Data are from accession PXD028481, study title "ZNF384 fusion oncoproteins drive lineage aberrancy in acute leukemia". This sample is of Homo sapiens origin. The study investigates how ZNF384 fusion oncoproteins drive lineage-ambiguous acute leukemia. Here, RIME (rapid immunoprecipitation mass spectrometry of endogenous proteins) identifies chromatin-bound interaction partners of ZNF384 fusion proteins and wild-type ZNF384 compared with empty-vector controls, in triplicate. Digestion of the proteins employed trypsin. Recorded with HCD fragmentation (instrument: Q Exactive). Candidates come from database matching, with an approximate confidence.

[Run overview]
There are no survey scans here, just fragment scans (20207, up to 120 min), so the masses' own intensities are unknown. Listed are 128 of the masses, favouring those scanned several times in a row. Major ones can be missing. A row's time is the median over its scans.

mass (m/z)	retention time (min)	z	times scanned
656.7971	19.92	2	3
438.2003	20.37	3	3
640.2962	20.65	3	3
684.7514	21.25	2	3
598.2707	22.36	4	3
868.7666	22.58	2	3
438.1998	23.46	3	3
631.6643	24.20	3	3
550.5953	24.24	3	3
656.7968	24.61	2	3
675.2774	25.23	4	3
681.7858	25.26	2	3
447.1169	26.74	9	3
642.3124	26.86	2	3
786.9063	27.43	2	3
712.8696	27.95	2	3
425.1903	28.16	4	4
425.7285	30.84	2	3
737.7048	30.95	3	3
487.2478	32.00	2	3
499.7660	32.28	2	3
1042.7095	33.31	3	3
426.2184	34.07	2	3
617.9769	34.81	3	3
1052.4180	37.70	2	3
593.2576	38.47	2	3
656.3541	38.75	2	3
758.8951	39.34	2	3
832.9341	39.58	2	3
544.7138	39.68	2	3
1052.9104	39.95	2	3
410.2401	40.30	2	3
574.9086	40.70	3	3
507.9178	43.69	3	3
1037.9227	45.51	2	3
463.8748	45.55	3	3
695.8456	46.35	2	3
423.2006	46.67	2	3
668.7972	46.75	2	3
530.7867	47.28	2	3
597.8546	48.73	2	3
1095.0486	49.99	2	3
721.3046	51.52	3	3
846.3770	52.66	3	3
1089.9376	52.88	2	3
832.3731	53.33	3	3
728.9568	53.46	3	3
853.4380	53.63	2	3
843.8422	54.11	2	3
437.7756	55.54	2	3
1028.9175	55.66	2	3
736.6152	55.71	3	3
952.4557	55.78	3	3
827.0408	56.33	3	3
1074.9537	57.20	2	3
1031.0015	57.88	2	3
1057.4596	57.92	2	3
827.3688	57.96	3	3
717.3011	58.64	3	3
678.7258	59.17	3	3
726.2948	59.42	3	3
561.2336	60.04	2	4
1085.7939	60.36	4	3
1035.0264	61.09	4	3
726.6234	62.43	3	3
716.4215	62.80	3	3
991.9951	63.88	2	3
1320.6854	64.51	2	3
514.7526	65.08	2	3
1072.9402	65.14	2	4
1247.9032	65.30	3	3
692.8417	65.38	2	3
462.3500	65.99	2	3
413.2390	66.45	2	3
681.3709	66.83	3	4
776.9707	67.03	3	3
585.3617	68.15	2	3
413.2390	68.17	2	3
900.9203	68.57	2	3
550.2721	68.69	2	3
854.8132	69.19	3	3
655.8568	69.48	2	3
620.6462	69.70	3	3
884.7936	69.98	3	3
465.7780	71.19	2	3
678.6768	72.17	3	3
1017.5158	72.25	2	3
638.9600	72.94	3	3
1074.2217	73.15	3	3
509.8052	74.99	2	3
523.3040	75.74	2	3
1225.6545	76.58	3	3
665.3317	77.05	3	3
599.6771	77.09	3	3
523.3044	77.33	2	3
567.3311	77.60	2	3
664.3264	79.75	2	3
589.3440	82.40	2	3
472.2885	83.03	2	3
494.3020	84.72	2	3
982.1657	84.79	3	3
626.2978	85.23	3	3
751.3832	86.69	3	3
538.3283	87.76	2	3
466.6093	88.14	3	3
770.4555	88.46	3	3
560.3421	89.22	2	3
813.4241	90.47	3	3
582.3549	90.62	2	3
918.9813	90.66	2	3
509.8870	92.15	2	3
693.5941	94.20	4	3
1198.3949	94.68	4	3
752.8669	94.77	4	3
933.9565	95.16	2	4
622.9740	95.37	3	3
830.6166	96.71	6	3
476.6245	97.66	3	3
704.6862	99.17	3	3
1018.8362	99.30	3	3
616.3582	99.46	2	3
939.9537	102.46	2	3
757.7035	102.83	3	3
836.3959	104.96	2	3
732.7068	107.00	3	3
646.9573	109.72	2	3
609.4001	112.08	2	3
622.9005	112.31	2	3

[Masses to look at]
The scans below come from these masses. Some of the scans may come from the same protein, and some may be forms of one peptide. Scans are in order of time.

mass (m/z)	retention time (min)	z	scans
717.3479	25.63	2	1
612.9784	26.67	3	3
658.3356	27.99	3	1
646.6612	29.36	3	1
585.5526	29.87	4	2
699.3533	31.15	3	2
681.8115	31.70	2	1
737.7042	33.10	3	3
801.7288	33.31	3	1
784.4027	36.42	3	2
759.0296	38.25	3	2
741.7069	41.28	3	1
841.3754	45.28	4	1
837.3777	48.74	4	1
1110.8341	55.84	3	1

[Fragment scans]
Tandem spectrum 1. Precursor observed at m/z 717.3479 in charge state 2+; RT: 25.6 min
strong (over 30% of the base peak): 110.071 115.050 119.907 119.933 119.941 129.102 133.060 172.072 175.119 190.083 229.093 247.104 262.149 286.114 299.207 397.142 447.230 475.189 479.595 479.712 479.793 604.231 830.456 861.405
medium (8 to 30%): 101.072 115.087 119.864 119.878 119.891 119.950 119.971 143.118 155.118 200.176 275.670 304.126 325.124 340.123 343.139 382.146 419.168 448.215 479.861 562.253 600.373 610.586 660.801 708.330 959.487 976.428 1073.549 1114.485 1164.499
Putative peptide: KVASTLTEEGGGGGGGG
How sure: 99%
Could also be: none in contention
Peak identities: 133.060 is y2 +GG, 190.083 is y3 +G, 247.104 is y4 +G, 304.126 is y5 +G, 475.189 is y8 +GGG, 604.231 is y9 +E, 299.207 is b3 +KVA, 600.373 is b6 +STL, 830.456 is b8 +TE, 959.487 is b9 +E, 1073.549 is b11 +GG, 115.050 is y2-H2O, 172.072 is y3-H2O, 229.093 is y4-H2O, 200.176 is a2, 708.330 is precursor-H2O++

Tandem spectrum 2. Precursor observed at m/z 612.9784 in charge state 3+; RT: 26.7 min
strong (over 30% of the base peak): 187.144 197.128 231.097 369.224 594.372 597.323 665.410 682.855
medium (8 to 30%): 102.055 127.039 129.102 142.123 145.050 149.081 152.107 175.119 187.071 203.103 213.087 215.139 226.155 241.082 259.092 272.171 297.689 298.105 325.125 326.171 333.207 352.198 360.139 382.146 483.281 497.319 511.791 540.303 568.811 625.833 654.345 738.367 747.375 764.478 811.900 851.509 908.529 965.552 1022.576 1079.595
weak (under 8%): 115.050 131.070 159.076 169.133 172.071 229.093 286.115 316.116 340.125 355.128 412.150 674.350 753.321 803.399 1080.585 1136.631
Putative peptide: LTEEGGGGGGGGGSVAPKPPR
How sure: 99%
Could also be: none in contention
Peak identities: 175.119 is y1 +R, 272.171 is y2 +P, 369.224 is y3 +P, 497.319 is y4 +K, 594.372 is y5 +P, 297.689 is y5++, 665.410 is y6 +A, 333.207 is y6++, 764.478 is y7 +V, 851.509 is y8 +S, 908.529 is y9 +G, 965.552 is y10 +G, 483.281 is y10++, 1022.576 is y11 +G, 511.791 is y11++, 1079.595 is y12 +G, 540.303 is y12++, 568.811 is y13++ +G, 597.323 is y14++ +G, 625.833 is y15++ +G, 654.345 is y16++ +G, 682.855 is y17++ +G, 747.375 is y18++ +E, 811.900 is y19++ +E, 215.139 is b2 +LT, 352.198 is y3-NH3, 738.367 is y18-H2O++, 197.128 is b2-H2O, 326.171 is b3-H2O, 187.144 is a2, 115.050 is internal GG, 159.076 is internal EG-CO, 172.071 is internal GGG, 187.071 is internal EG, 203.103 is internal TE-CO, 213.087 is internal TE-H2O, 226.155 is internal PK, 229.093 is internal GGGG, 231.097 is internal TE, 241.082 is internal EE-H2O, 259.092 is internal EE, 298.105 is internal EEG-H2O, 316.116 is internal EEG, 360.139 is internal TEE, 102.055 is E immonium

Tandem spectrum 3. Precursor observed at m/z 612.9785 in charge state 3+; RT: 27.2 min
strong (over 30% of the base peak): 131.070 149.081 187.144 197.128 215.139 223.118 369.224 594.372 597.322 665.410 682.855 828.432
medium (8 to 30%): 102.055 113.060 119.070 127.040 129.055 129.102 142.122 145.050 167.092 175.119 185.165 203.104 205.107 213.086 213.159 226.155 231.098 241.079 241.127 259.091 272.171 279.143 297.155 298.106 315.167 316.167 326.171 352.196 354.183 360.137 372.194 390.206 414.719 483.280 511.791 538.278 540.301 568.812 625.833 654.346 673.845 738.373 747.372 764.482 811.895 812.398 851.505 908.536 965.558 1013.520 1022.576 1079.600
Same precursor as scan 2. Shared peaks include that scan's y12++, y13++, y14++, y15++, y16++, y17++, y18++ and y19++.
Putative peptide: LTEEGGGGGGGGGSVAPKPPR
How sure: 99%
Could also be: none in contention
Peak identities: 175.119 is y1 +R, 272.171 is y2 +P, 369.224 is y3 +P, 594.372 is y5 +PK, 665.410 is y6 +A, 764.482 is y7 +V, 851.505 is y8 +S, 908.536 is y9 +G, 965.558 is y10 +G, 483.280 is y10++, 1022.576 is y11 +G, 511.791 is y11++, 1079.600 is y12 +G, 540.301 is y12++, 568.812 is y13++ +G, 597.322 is y14++ +G, 625.833 is y15++ +G, 654.346 is y16++ +G, 682.855 is y17++ +G, 747.372 is y18++ +E, 811.895 is y19++ +E, 215.139 is b2 +LT, 352.196 is y3-NH3, 673.845 is y17-H2O++, 738.373 is y18-H2O++, 197.128 is b2-H2O, 326.171 is b3-H2O, 187.144 is a2, 203.104 is internal TE-CO, 213.086 is internal TE-H2O, 226.155 is internal PK, 231.098 is internal TE, 259.091 is internal EE, 315.167 is internal GSVA, 360.137 is internal TEE, 102.055 is E immonium, 812.398 is y19++ isotope

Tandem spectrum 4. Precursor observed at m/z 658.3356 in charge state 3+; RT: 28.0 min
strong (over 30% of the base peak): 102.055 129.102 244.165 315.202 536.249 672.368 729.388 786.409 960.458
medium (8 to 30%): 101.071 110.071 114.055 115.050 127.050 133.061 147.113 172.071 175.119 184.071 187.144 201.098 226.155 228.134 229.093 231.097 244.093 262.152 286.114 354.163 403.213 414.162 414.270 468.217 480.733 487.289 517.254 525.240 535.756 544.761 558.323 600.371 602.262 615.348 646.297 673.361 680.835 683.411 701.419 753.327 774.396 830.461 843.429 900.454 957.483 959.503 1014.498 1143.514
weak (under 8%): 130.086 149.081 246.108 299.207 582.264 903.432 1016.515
Against scan 1, the neutral mass is about 539.30 Da heavier. Shared peaks include that scan's b3, b6, b8 and b9. Shifted by that mass: scan 1's y2 to 672.368 (y8 here), y3 to 729.388 (y9 here), y4 to 786.409 (y10 here), y5 to 843.429 (y11 here), y8 to 1014.498 (y14 here).
Putative peptide: KVASTLTEEGGGGGGGGGSVAPK
How sure: 99%
Could also be: none in contention
Peak identities: 147.113 is y1 +K, 244.165 is y2 +P, 315.202 is y3 +A, 414.270 is y4 +V, 558.323 is y6 +GS, 615.348 is y7 +G, 672.368 is y8 +G, 729.388 is y9 +G, 786.409 is y10 +G, 843.429 is y11 +G, 900.454 is y12 +G, 957.483 is y13 +G, 1014.498 is y14 +G, 299.207 is b3 +KVA, 487.289 is b5 +ST, 600.371 is b6 +L, 701.419 is b7 +T, 830.461 is b8 +E, 959.503 is b9 +E, 1016.515 is b10 +G, 129.102 is y1-H2O, 130.086 is y1-NH3, 226.155 is y2-H2O, 683.411 is b7-H2O, 115.050 is internal GG, 172.071 is internal GGG, 229.093 is internal GGGG, 231.097 is internal TE, 244.093 is internal EGG, 102.055 is E immonium

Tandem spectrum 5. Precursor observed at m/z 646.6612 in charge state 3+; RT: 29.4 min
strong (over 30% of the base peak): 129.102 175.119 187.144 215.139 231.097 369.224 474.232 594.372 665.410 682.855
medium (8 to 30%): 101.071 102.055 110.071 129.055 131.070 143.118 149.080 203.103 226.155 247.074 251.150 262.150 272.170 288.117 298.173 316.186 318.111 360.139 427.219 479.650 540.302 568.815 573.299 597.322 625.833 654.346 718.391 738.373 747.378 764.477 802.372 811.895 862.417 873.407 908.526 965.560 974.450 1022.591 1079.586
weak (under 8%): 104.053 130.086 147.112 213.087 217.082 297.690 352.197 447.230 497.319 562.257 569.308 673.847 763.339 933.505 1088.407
Compared with scan 3, the neutral mass is about 101.05 Da heavier. Recurring here: that scan's y12++, y13++, y14++, y15++, y16++, y17++, y18++ and y19++. Moved by the same mass: scan 3's b2 to 316.186 (b3 here).
Putative peptide: TLTEEGGGGGGGGGSVAPKPPR
How sure: 99%
Could also be: none in contention
Peak identities: 175.119 is y1 +R, 272.170 is y2 +P, 369.224 is y3 +P, 497.319 is y4 +K, 594.372 is y5 +P, 297.690 is y5++, 665.410 is y6 +A, 764.477 is y7 +V, 908.526 is y9 +GS, 965.560 is y10 +G, 1079.586 is y12 +GG, 540.302 is y12++, 568.815 is y13++ +G, 597.322 is y14++ +G, 625.833 is y15++ +G, 654.346 is y16++ +G, 682.855 is y17++ +G, 747.378 is y18++ +E, 811.895 is y19++ +E, 862.417 is y20++ +T, 215.139 is b2 +TL, 316.186 is b3 +T, 352.197 is y3-NH3, 673.847 is y17-H2O++, 738.373 is y18-H2O++, 298.173 is b3-H2O, 427.219 is b4-H2O, 187.144 is a2, 203.103 is internal TE-CO, 213.087 is internal TE-H2O, 226.155 is internal PK, 231.097 is internal TE, 360.139 is internal TEE, 102.055 is E immonium

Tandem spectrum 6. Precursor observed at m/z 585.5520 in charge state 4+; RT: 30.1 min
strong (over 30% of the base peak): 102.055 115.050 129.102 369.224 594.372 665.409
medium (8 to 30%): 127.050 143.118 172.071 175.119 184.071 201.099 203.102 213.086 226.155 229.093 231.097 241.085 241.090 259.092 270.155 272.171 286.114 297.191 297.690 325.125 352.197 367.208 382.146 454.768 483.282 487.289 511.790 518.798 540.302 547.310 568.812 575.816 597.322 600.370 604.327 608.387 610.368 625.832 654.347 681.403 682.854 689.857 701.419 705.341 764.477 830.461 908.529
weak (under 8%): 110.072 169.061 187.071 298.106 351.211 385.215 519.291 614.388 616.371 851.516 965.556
Putative peptide: unidentified

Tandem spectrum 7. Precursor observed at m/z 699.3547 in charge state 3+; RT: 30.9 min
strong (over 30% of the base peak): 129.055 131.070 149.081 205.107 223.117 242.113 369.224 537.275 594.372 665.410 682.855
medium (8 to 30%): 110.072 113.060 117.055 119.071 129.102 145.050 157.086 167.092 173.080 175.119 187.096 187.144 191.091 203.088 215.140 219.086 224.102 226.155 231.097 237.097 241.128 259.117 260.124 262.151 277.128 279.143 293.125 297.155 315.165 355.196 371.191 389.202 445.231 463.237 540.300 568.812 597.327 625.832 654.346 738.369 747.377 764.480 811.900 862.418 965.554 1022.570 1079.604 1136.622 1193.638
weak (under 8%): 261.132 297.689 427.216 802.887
Relative to scan 5, the neutral mass is about 158.08 Da heavier. The peaks in common include scan 5's y13++, y14++, y15++, y16++, y17++, y18++, y19++ and y20++.
Putative peptide: ASTLTEEGGGGGGGGGSVAPKPPR
How sure: 99%
Could also be: none in contention
Peak identities: 175.119 is y1 +R, 369.224 is y3 +PP, 594.372 is y5 +PK, 297.689 is y5++, 665.410 is y6 +A, 764.480 is y7 +V, 965.554 is y10 +GGS, 1022.570 is y11 +G, 1079.604 is y12 +G, 540.300 is y12++, 1136.622 is y13 +G, 568.812 is y13++, 1193.638 is y14 +G, 597.327 is y14++, 625.832 is y15++ +G, 654.346 is y16++ +G, 682.855 is y17++ +G, 747.377 is y18++ +E, 811.900 is y19++ +E, 862.418 is y20++ +T, 260.124 is b3 +AST, 738.369 is y18-H2O++, 802.887 is y19-H2O++, 242.113 is b3-H2O, 355.196 is b4-H2O, 187.144 is internal TL-CO, 215.140 is internal TL, 226.155 is internal PK, 231.097 is internal TE, 315.165 is internal GSVA, 445.231 is internal TLTE

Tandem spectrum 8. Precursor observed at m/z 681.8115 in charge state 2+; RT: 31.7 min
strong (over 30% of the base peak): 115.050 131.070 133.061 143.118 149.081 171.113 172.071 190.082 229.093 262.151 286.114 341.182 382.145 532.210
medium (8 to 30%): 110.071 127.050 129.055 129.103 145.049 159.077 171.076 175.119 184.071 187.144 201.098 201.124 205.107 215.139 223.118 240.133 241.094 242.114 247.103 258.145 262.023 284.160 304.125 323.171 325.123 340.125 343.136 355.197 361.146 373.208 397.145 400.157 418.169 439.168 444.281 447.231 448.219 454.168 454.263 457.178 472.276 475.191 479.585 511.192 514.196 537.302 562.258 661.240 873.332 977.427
Putative peptide: VASTLTEEGGGGGGGGG
How sure: 99%
Could also be: none in contention
Peak identities: 133.061 is y2 +GG, 190.082 is y3 +G, 247.103 is y4 +G, 304.125 is y5 +G, 361.146 is y6 +G, 418.169 is y7 +G, 475.191 is y8 +G, 532.210 is y9 +G, 171.113 is b2 +VA, 258.145 is b3 +S, 472.276 is b5 +TL, 115.050 is y2-H2O, 172.071 is y3-H2O, 229.093 is y4-H2O, 873.332 is y12-H2O, 240.133 is b3-H2O, 341.182 is b4-H2O, 454.263 is b5-H2O, 143.118 is a2, 444.281 is a5, 373.208 is internal ASTL

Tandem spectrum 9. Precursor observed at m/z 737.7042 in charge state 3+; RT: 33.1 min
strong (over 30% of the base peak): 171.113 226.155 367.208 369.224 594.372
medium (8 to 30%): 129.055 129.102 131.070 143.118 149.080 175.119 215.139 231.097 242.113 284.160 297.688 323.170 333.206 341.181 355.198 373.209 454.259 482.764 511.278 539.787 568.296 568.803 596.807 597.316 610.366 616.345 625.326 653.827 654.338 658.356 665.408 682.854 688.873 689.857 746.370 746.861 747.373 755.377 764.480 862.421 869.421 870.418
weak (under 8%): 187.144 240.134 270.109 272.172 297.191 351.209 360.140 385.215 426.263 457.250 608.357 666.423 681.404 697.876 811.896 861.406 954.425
Putative peptide: none found

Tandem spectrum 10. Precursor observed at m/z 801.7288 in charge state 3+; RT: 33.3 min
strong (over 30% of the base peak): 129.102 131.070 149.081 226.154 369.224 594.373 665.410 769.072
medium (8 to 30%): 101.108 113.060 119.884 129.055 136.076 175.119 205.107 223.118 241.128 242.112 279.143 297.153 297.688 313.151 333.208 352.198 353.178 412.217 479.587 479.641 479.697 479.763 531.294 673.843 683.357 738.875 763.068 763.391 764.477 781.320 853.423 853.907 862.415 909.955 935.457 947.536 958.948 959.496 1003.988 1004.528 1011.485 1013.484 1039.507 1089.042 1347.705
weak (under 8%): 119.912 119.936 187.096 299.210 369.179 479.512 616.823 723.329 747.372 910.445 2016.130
Compared with scan 7, this peptide measures about 307.12 Da heavier. The peaks in common include that scan's y1, y3, y5, y5++, y6 and y7.
Putative peptide: KVASTLTEEGGGGGGGGGS(ph)VAPKPPR
How sure: 98%
Could also be: none in contention
Peak identities: 175.119 is y1 +R, 369.224 is y3 +PP, 594.373 is y5 +PK, 297.688 is y5++, 665.410 is y6 +A, 333.208 is y6++, 764.477 is y7 +V, 958.948 is y21++, 299.210 is b3 +KVA, 959.496 is b9, 352.198 is y3-NH3, 947.536 is y10-H3PO4, 531.294 is y12-H3PO4++, 616.823 is y15-H3PO4++, 673.843 is y17-H3PO4++, 853.423 is y20-H3PO4++, 909.955 is y21-H3PO4++, 1003.988 is y23-H3PO4++, 1039.507 is y24-H3PO4++, 1089.042 is y25-H3PO4++, 101.108 is a1, 769.072 is precursor-H3PO4+++, 226.154 is internal PK

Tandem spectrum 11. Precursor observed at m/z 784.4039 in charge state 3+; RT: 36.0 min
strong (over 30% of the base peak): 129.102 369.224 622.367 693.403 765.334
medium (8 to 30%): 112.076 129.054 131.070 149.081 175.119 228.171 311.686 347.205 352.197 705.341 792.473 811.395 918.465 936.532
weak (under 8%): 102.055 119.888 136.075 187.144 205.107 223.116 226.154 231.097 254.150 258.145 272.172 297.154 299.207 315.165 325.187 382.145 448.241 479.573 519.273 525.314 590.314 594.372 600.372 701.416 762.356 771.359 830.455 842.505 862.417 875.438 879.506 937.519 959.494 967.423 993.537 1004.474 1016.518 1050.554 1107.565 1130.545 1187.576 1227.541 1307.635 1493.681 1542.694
Against scan 10, this peptide measures about 51.97 Da lighter. Shared peaks include that scan's b3, b9, y1 and y3.
Putative peptide: KVASTLTEEGGGGGGGGGSVAPK(fo)PPR
How sure: 90%
Could also be: none in contention
Peak identities: 175.119 is y1 +R, 272.172 is y2 +P, 369.224 is y3 +P, 525.314 is y4 +K(fo), 622.367 is y5 +P, 311.686 is y5++, 693.403 is y6 +A, 347.205 is y6++, 792.473 is y7 +V, 879.506 is y8 +S, 936.532 is y9 +G, 993.537 is y10 +G, 1050.554 is y11 +G, 228.171 is b2 +KV, 299.207 is b3 +A, 600.372 is b6 +STL, 701.416 is b7 +T, 830.455 is b8 +E, 959.494 is b9 +E, 1016.518 is b10 +G, 1187.576 is b13 +GGG, 352.197 is y3-NH3, 1542.694 is b19-NH3, 771.359 is b19-H2O++, 226.154 is internal PK(fo)-CO, 231.097 is internal TE, 254.150 is internal PK(fo), 258.145 is internal VAS, 315.165 is internal GSVA, 325.187 is internal APK(fo), 102.055 is E immonium

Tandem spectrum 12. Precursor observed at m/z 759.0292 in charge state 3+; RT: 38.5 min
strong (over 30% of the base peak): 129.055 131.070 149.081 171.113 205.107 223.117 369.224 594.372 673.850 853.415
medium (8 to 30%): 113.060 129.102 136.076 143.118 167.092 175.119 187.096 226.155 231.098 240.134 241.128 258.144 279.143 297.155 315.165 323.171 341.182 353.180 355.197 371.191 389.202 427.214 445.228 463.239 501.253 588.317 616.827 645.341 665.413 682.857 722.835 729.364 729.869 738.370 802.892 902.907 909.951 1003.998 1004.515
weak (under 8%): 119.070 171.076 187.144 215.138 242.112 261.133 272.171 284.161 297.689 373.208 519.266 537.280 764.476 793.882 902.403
Relative to scan 10, the neutral mass is about 128.10 Da lighter. Recurring here: scan 10's y1, y3, y5, y5++, y6 and y7. Moved by the same mass: that scan's b3 to 171.113 (b2 here).
Putative peptide: VASTLTEEGGGGGGGGGS(ph)VAPKPPR
How sure: 90%
Could also be: none in contention
Peak identities: 175.119 is y1 +R, 272.171 is y2 +P, 369.224 is y3 +P, 594.372 is y5 +PK, 297.689 is y5++, 665.413 is y6 +A, 764.476 is y7 +V, 722.835 is y17++, 902.403 is y20++ +TEE, 171.113 is b2 +VA, 258.144 is b3 +S, 588.317 is y14-H3PO4++, 616.827 is y15-H3PO4++, 645.341 is y16-H3PO4++, 673.850 is y17-H3PO4++, 738.370 is y18-H3PO4++, 802.892 is y19-H3PO4++, 853.415 is y20-H3PO4++, 909.951 is y21-H3PO4++, 1003.998 is y23-H3PO4++, 240.134 is b3-H2O, 341.182 is b4-H2O, 143.118 is a2, 187.144 is internal TL-CO, 215.138 is internal TL, 226.155 is internal PK, 231.098 is internal TE, 373.208 is internal ASTL, 445.228 is internal TLTE, 902.907 is y20++ isotope

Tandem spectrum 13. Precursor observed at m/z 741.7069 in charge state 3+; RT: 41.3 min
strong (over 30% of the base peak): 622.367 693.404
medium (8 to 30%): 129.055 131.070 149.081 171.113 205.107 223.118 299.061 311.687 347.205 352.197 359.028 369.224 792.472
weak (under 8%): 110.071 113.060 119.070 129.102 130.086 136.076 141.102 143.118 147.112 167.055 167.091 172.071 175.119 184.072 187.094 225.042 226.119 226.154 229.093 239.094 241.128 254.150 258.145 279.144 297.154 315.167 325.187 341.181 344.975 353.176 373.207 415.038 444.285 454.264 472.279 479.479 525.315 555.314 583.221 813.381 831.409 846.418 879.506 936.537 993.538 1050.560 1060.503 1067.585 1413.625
Compared with scan 11, the neutral mass is about 128.09 Da lighter. The peaks in common include that scan's y5, y5++, y6, y6++, y7, y8, y10 and y11. Moved by the same mass: that scan's b3 to 171.113 (b2 here), b6 to 472.279 (b5 here), b9 to 831.409 (b8 here).
Putative peptide: VASTLTEEGGGGGGGGGSVAPK(fo)PPR
How sure: 90%
Could also be: none in contention
Peak identities: 175.119 is y1 +R, 369.224 is y3 +PP, 525.315 is y4 +K(fo), 622.367 is y5 +P, 311.687 is y5++, 693.404 is y6 +A, 347.205 is y6++, 792.472 is y7 +V, 879.506 is y8 +S, 993.538 is y10 +GG, 1050.560 is y11 +G, 171.113 is b2 +VA, 258.145 is b3 +S, 472.279 is b5 +TL, 831.409 is b8 +TEE, 352.197 is y3-NH3, 341.181 is b4-H2O, 454.264 is b5-H2O, 555.314 is b6-H2O, 1413.625 is b18-H2O, 143.118 is a2, 172.071 is internal GGG, 226.154 is internal PK(fo)-CO, 229.093 is internal GGGG, 254.150 is internal PK(fo), 315.167 is internal GSVA, 325.187 is internal APK(fo), 373.207 is internal ASTL

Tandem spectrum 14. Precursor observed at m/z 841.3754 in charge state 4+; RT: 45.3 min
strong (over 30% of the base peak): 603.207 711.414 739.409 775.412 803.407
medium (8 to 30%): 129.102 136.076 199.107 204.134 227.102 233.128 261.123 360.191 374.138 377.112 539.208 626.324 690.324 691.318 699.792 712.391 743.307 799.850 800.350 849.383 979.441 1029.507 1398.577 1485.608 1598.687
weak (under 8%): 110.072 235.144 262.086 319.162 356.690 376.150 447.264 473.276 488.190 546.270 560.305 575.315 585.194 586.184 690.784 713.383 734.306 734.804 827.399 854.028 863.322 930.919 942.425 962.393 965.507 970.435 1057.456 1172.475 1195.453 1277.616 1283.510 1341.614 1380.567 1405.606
Putative peptide: RM(ox)LESGLPEM(ox)NDPYVLSPEDDDDHQKDGK
How sure: 99%
Could also be: none in contention
Peak identities: 204.134 is y2 +GK, 319.162 is y3 +D, 575.315 is y5 +QK, 356.690 is y6++ +H, 827.399 is y7 +D, 942.425 is y8 +D, 1057.456 is y9 +D, 1172.475 is y10 +D, 1398.577 is y12 +PE, 699.792 is y12++, 1485.608 is y13 +S, 743.307 is y13++, 1598.687 is y14 +L, 799.850 is y14++, 849.383 is y15++ +V, 930.919 is y16++ +Y, 979.441 is y17++ +P, 854.028 is y22+++, 546.270 is b4, 690.324 is b6 +SG, 803.407 is b7 +L, 1029.507 is b9 +PE, 1405.606 is b12 +M(ox)ND, 129.102 is y1-H2O, 1283.510 is y11-H2O, 1380.567 is y12-H2O, 690.784 is y12-H2O++, 734.306 is y13-H2O++, 970.435 is y17-H2O++, 626.324 is b6-CH4SO, 739.409 is b7-CH4SO, 965.507 is b9-CH4SO, 1341.614 is b12-CH4SO, 775.412 is a7, 199.107 is internal PE-CO, 227.102 is internal PE, 233.128 is internal PY-CO, 261.123 is internal PY, 262.086 is internal M(ox)N, 360.191 is internal PYV, 374.138 is internal PEM(ox), 376.150 is internal DPY, 377.112 is internal M(ox)ND, 473.276 is internal PYVL, 560.305 is internal PYVLS, 603.207 is internal PEM(ox)ND, 110.072 is H immonium, 136.076 is Y immonium, 734.804 is y13-H2O++ isotope, 800.350 is y14++ isotope

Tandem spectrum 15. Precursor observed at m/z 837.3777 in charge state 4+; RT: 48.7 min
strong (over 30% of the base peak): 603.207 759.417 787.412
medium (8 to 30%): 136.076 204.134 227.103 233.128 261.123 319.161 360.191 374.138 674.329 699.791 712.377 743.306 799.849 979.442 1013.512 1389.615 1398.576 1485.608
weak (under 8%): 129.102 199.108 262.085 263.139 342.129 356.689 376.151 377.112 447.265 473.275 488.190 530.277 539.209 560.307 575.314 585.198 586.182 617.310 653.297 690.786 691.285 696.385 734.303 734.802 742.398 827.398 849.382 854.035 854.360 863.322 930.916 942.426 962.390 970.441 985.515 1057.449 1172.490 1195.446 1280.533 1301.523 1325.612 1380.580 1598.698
Compared with scan 14, the neutral mass is about 15.99 Da lighter. Shared peaks include that scan's y13, y13++, y14, y14++, y15++, y16++, y17++ and y22+++. Shifted by that mass: scan 14's b4 to 530.277, b6 to 674.329, b7 to 787.412, b9 to 1013.512, b12 to 1389.615.
Putative peptide: RMLESGLPEM(ox)NDPYVLSPEDDDDHQKDGK
How sure: 99%
Could also be: none in contention
Peak identities: 204.134 is y2 +GK, 319.161 is y3 +D, 575.314 is y5 +QK, 712.377 is y6 +H, 356.689 is y6++, 827.398 is y7 +D, 942.426 is y8 +D, 1057.449 is y9 +D, 1172.490 is y10 +D, 1301.523 is y11 +E, 1398.576 is y12 +P, 699.791 is y12++, 1485.608 is y13 +S, 743.306 is y13++, 1598.698 is y14 +L, 799.849 is y14++, 849.382 is y15++ +V, 930.916 is y16++ +Y, 979.442 is y17++ +P, 653.297 is y17+++, 1280.533 is y22++, 854.035 is y22+++, 530.277 is b4, 617.310 is b5 +S, 674.329 is b6 +G, 787.412 is b7 +L, 1013.512 is b9 +PE, 1389.615 is b12 +M(ox)ND, 129.102 is y1-H2O, 690.786 is y12-H2O++, 691.285 is y12-NH3++, 734.303 is y13-H2O++, 734.802 is y13-NH3++, 970.441 is y17-H2O++, 1325.612 is b12-CH4SO, 759.417 is a7, 985.515 is a9, 199.108 is internal PE-CO, 227.103 is internal PE, 233.128 is internal PY-CO, 261.123 is internal PY, 262.085 is internal M(ox)N, 263.139 is internal YV, 342.129 is internal PED, 360.191 is internal PYV, 374.138 is internal PEM(ox), 376.151 is internal DPY, 377.112 is internal M(ox)ND, 473.275 is internal PYVL, 560.307 is internal PYVLS, 603.207 is internal PEM(ox)ND, 136.076 is Y immonium

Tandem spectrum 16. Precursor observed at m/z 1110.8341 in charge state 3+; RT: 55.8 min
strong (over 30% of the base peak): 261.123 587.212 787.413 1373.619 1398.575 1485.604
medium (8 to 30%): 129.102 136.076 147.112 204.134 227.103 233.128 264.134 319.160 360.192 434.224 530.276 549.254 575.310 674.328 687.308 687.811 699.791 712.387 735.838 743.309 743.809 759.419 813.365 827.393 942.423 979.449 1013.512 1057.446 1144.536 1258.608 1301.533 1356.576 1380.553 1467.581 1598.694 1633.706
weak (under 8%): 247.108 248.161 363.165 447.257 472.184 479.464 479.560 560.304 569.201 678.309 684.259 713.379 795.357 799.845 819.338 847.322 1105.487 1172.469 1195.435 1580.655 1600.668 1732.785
Relative to scan 15, this peptide measures about 16.00 Da lighter. Shared peaks include scan 15's y11, y12, y12++, y13, y13++, y14, y14++ and y17++. Shifted by that mass: scan 15's b12 to 1373.619.
Putative peptide: RMLESGLPEMNDPYVLSPEDDDDHQKDGK
How sure: 99%
Could also be: none in contention
Peak identities: 147.112 is y1 +K, 204.134 is y2 +G, 319.160 is y3 +D, 447.257 is y4 +K, 575.310 is y5 +Q, 712.387 is y6 +H, 827.393 is y7 +D, 942.423 is y8 +D, 1057.446 is y9 +D, 1172.469 is y10 +D, 1301.533 is y11 +E, 1398.575 is y12 +P, 699.791 is y12++, 1485.604 is y13 +S, 743.309 is y13++, 1598.694 is y14 +L, 799.845 is y14++, 979.449 is y17++ +PYV, 530.276 is b4, 674.328 is b6 +SG, 787.413 is b7 +L, 1013.512 is b9 +PE, 1144.536 is b10 +M, 1258.608 is b11 +N, 1373.619 is b12 +D, 687.308 is b12++, 735.838 is b13++ +P, 1633.706 is b14 +Y, 1732.785 is b15 +V, 129.102 is y1-H2O, 1380.553 is y12-H2O, 1467.581 is y13-H2O, 1580.655 is y14-H2O, 434.224 is b8-NH3++, 1356.576 is b12-NH3, 678.309 is b12-H2O++, 759.419 is a7, 227.103 is internal PE, 233.128 is internal PY-CO, 261.123 is internal PY, 360.192 is internal PYV, 472.184 is internal PEMN, 560.304 is internal PYVLS, 587.212 is internal PEMND, 136.076 is Y immonium, 687.811 is b12++ isotope, 743.809 is y13++ isotope

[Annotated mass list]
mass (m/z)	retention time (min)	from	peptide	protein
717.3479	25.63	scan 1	KVASTLTEEGGGGGGGG	ZNF384
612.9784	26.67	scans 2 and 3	LTEEGGGGGGGGGSVAPKPPR	ZNF384
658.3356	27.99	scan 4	KVASTLTEEGGGGGGGGGSVAPK	ZNF384
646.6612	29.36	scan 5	TLTEEGGGGGGGGGSVAPKPPR	ZNF384
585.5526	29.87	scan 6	unknown	-
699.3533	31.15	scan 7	ASTLTEEGGGGGGGGGSVAPKPPR	ZNF384
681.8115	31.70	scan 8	VASTLTEEGGGGGGGGG	ZNF384
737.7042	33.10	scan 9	unknown	-
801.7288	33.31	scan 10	KVASTLTEEGGGGGGGGGS(ph)VAPKPPR	ZNF384
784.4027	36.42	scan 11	KVASTLTEEGGGGGGGGGSVAPK(fo)PPR	ZNF384
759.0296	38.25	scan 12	VASTLTEEGGGGGGGGGS(ph)VAPKPPR	ZNF384
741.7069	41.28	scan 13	VASTLTEEGGGGGGGGGSVAPK(fo)PPR	ZNF384
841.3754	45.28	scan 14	RM(ox)LESGLPEM(ox)NDPYVLSPEDDDDHQKDGK	ZNF384
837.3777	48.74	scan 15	RMLESGLPEM(ox)NDPYVLSPEDDDDHQKDGK	ZNF384
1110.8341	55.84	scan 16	RMLESGLPEMNDPYVLSPEDDDDHQKDGK	ZNF384

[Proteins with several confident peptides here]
- Scans 1, 2, 3, 4, 5, 7, 8, 10, 11, 12, 13, 14, 15 and 16: 9 peptides of Zinc finger protein 384 (ZNF384, Q8TF68). These scans cover residues 167-192 and 198-226 of its 577 residues.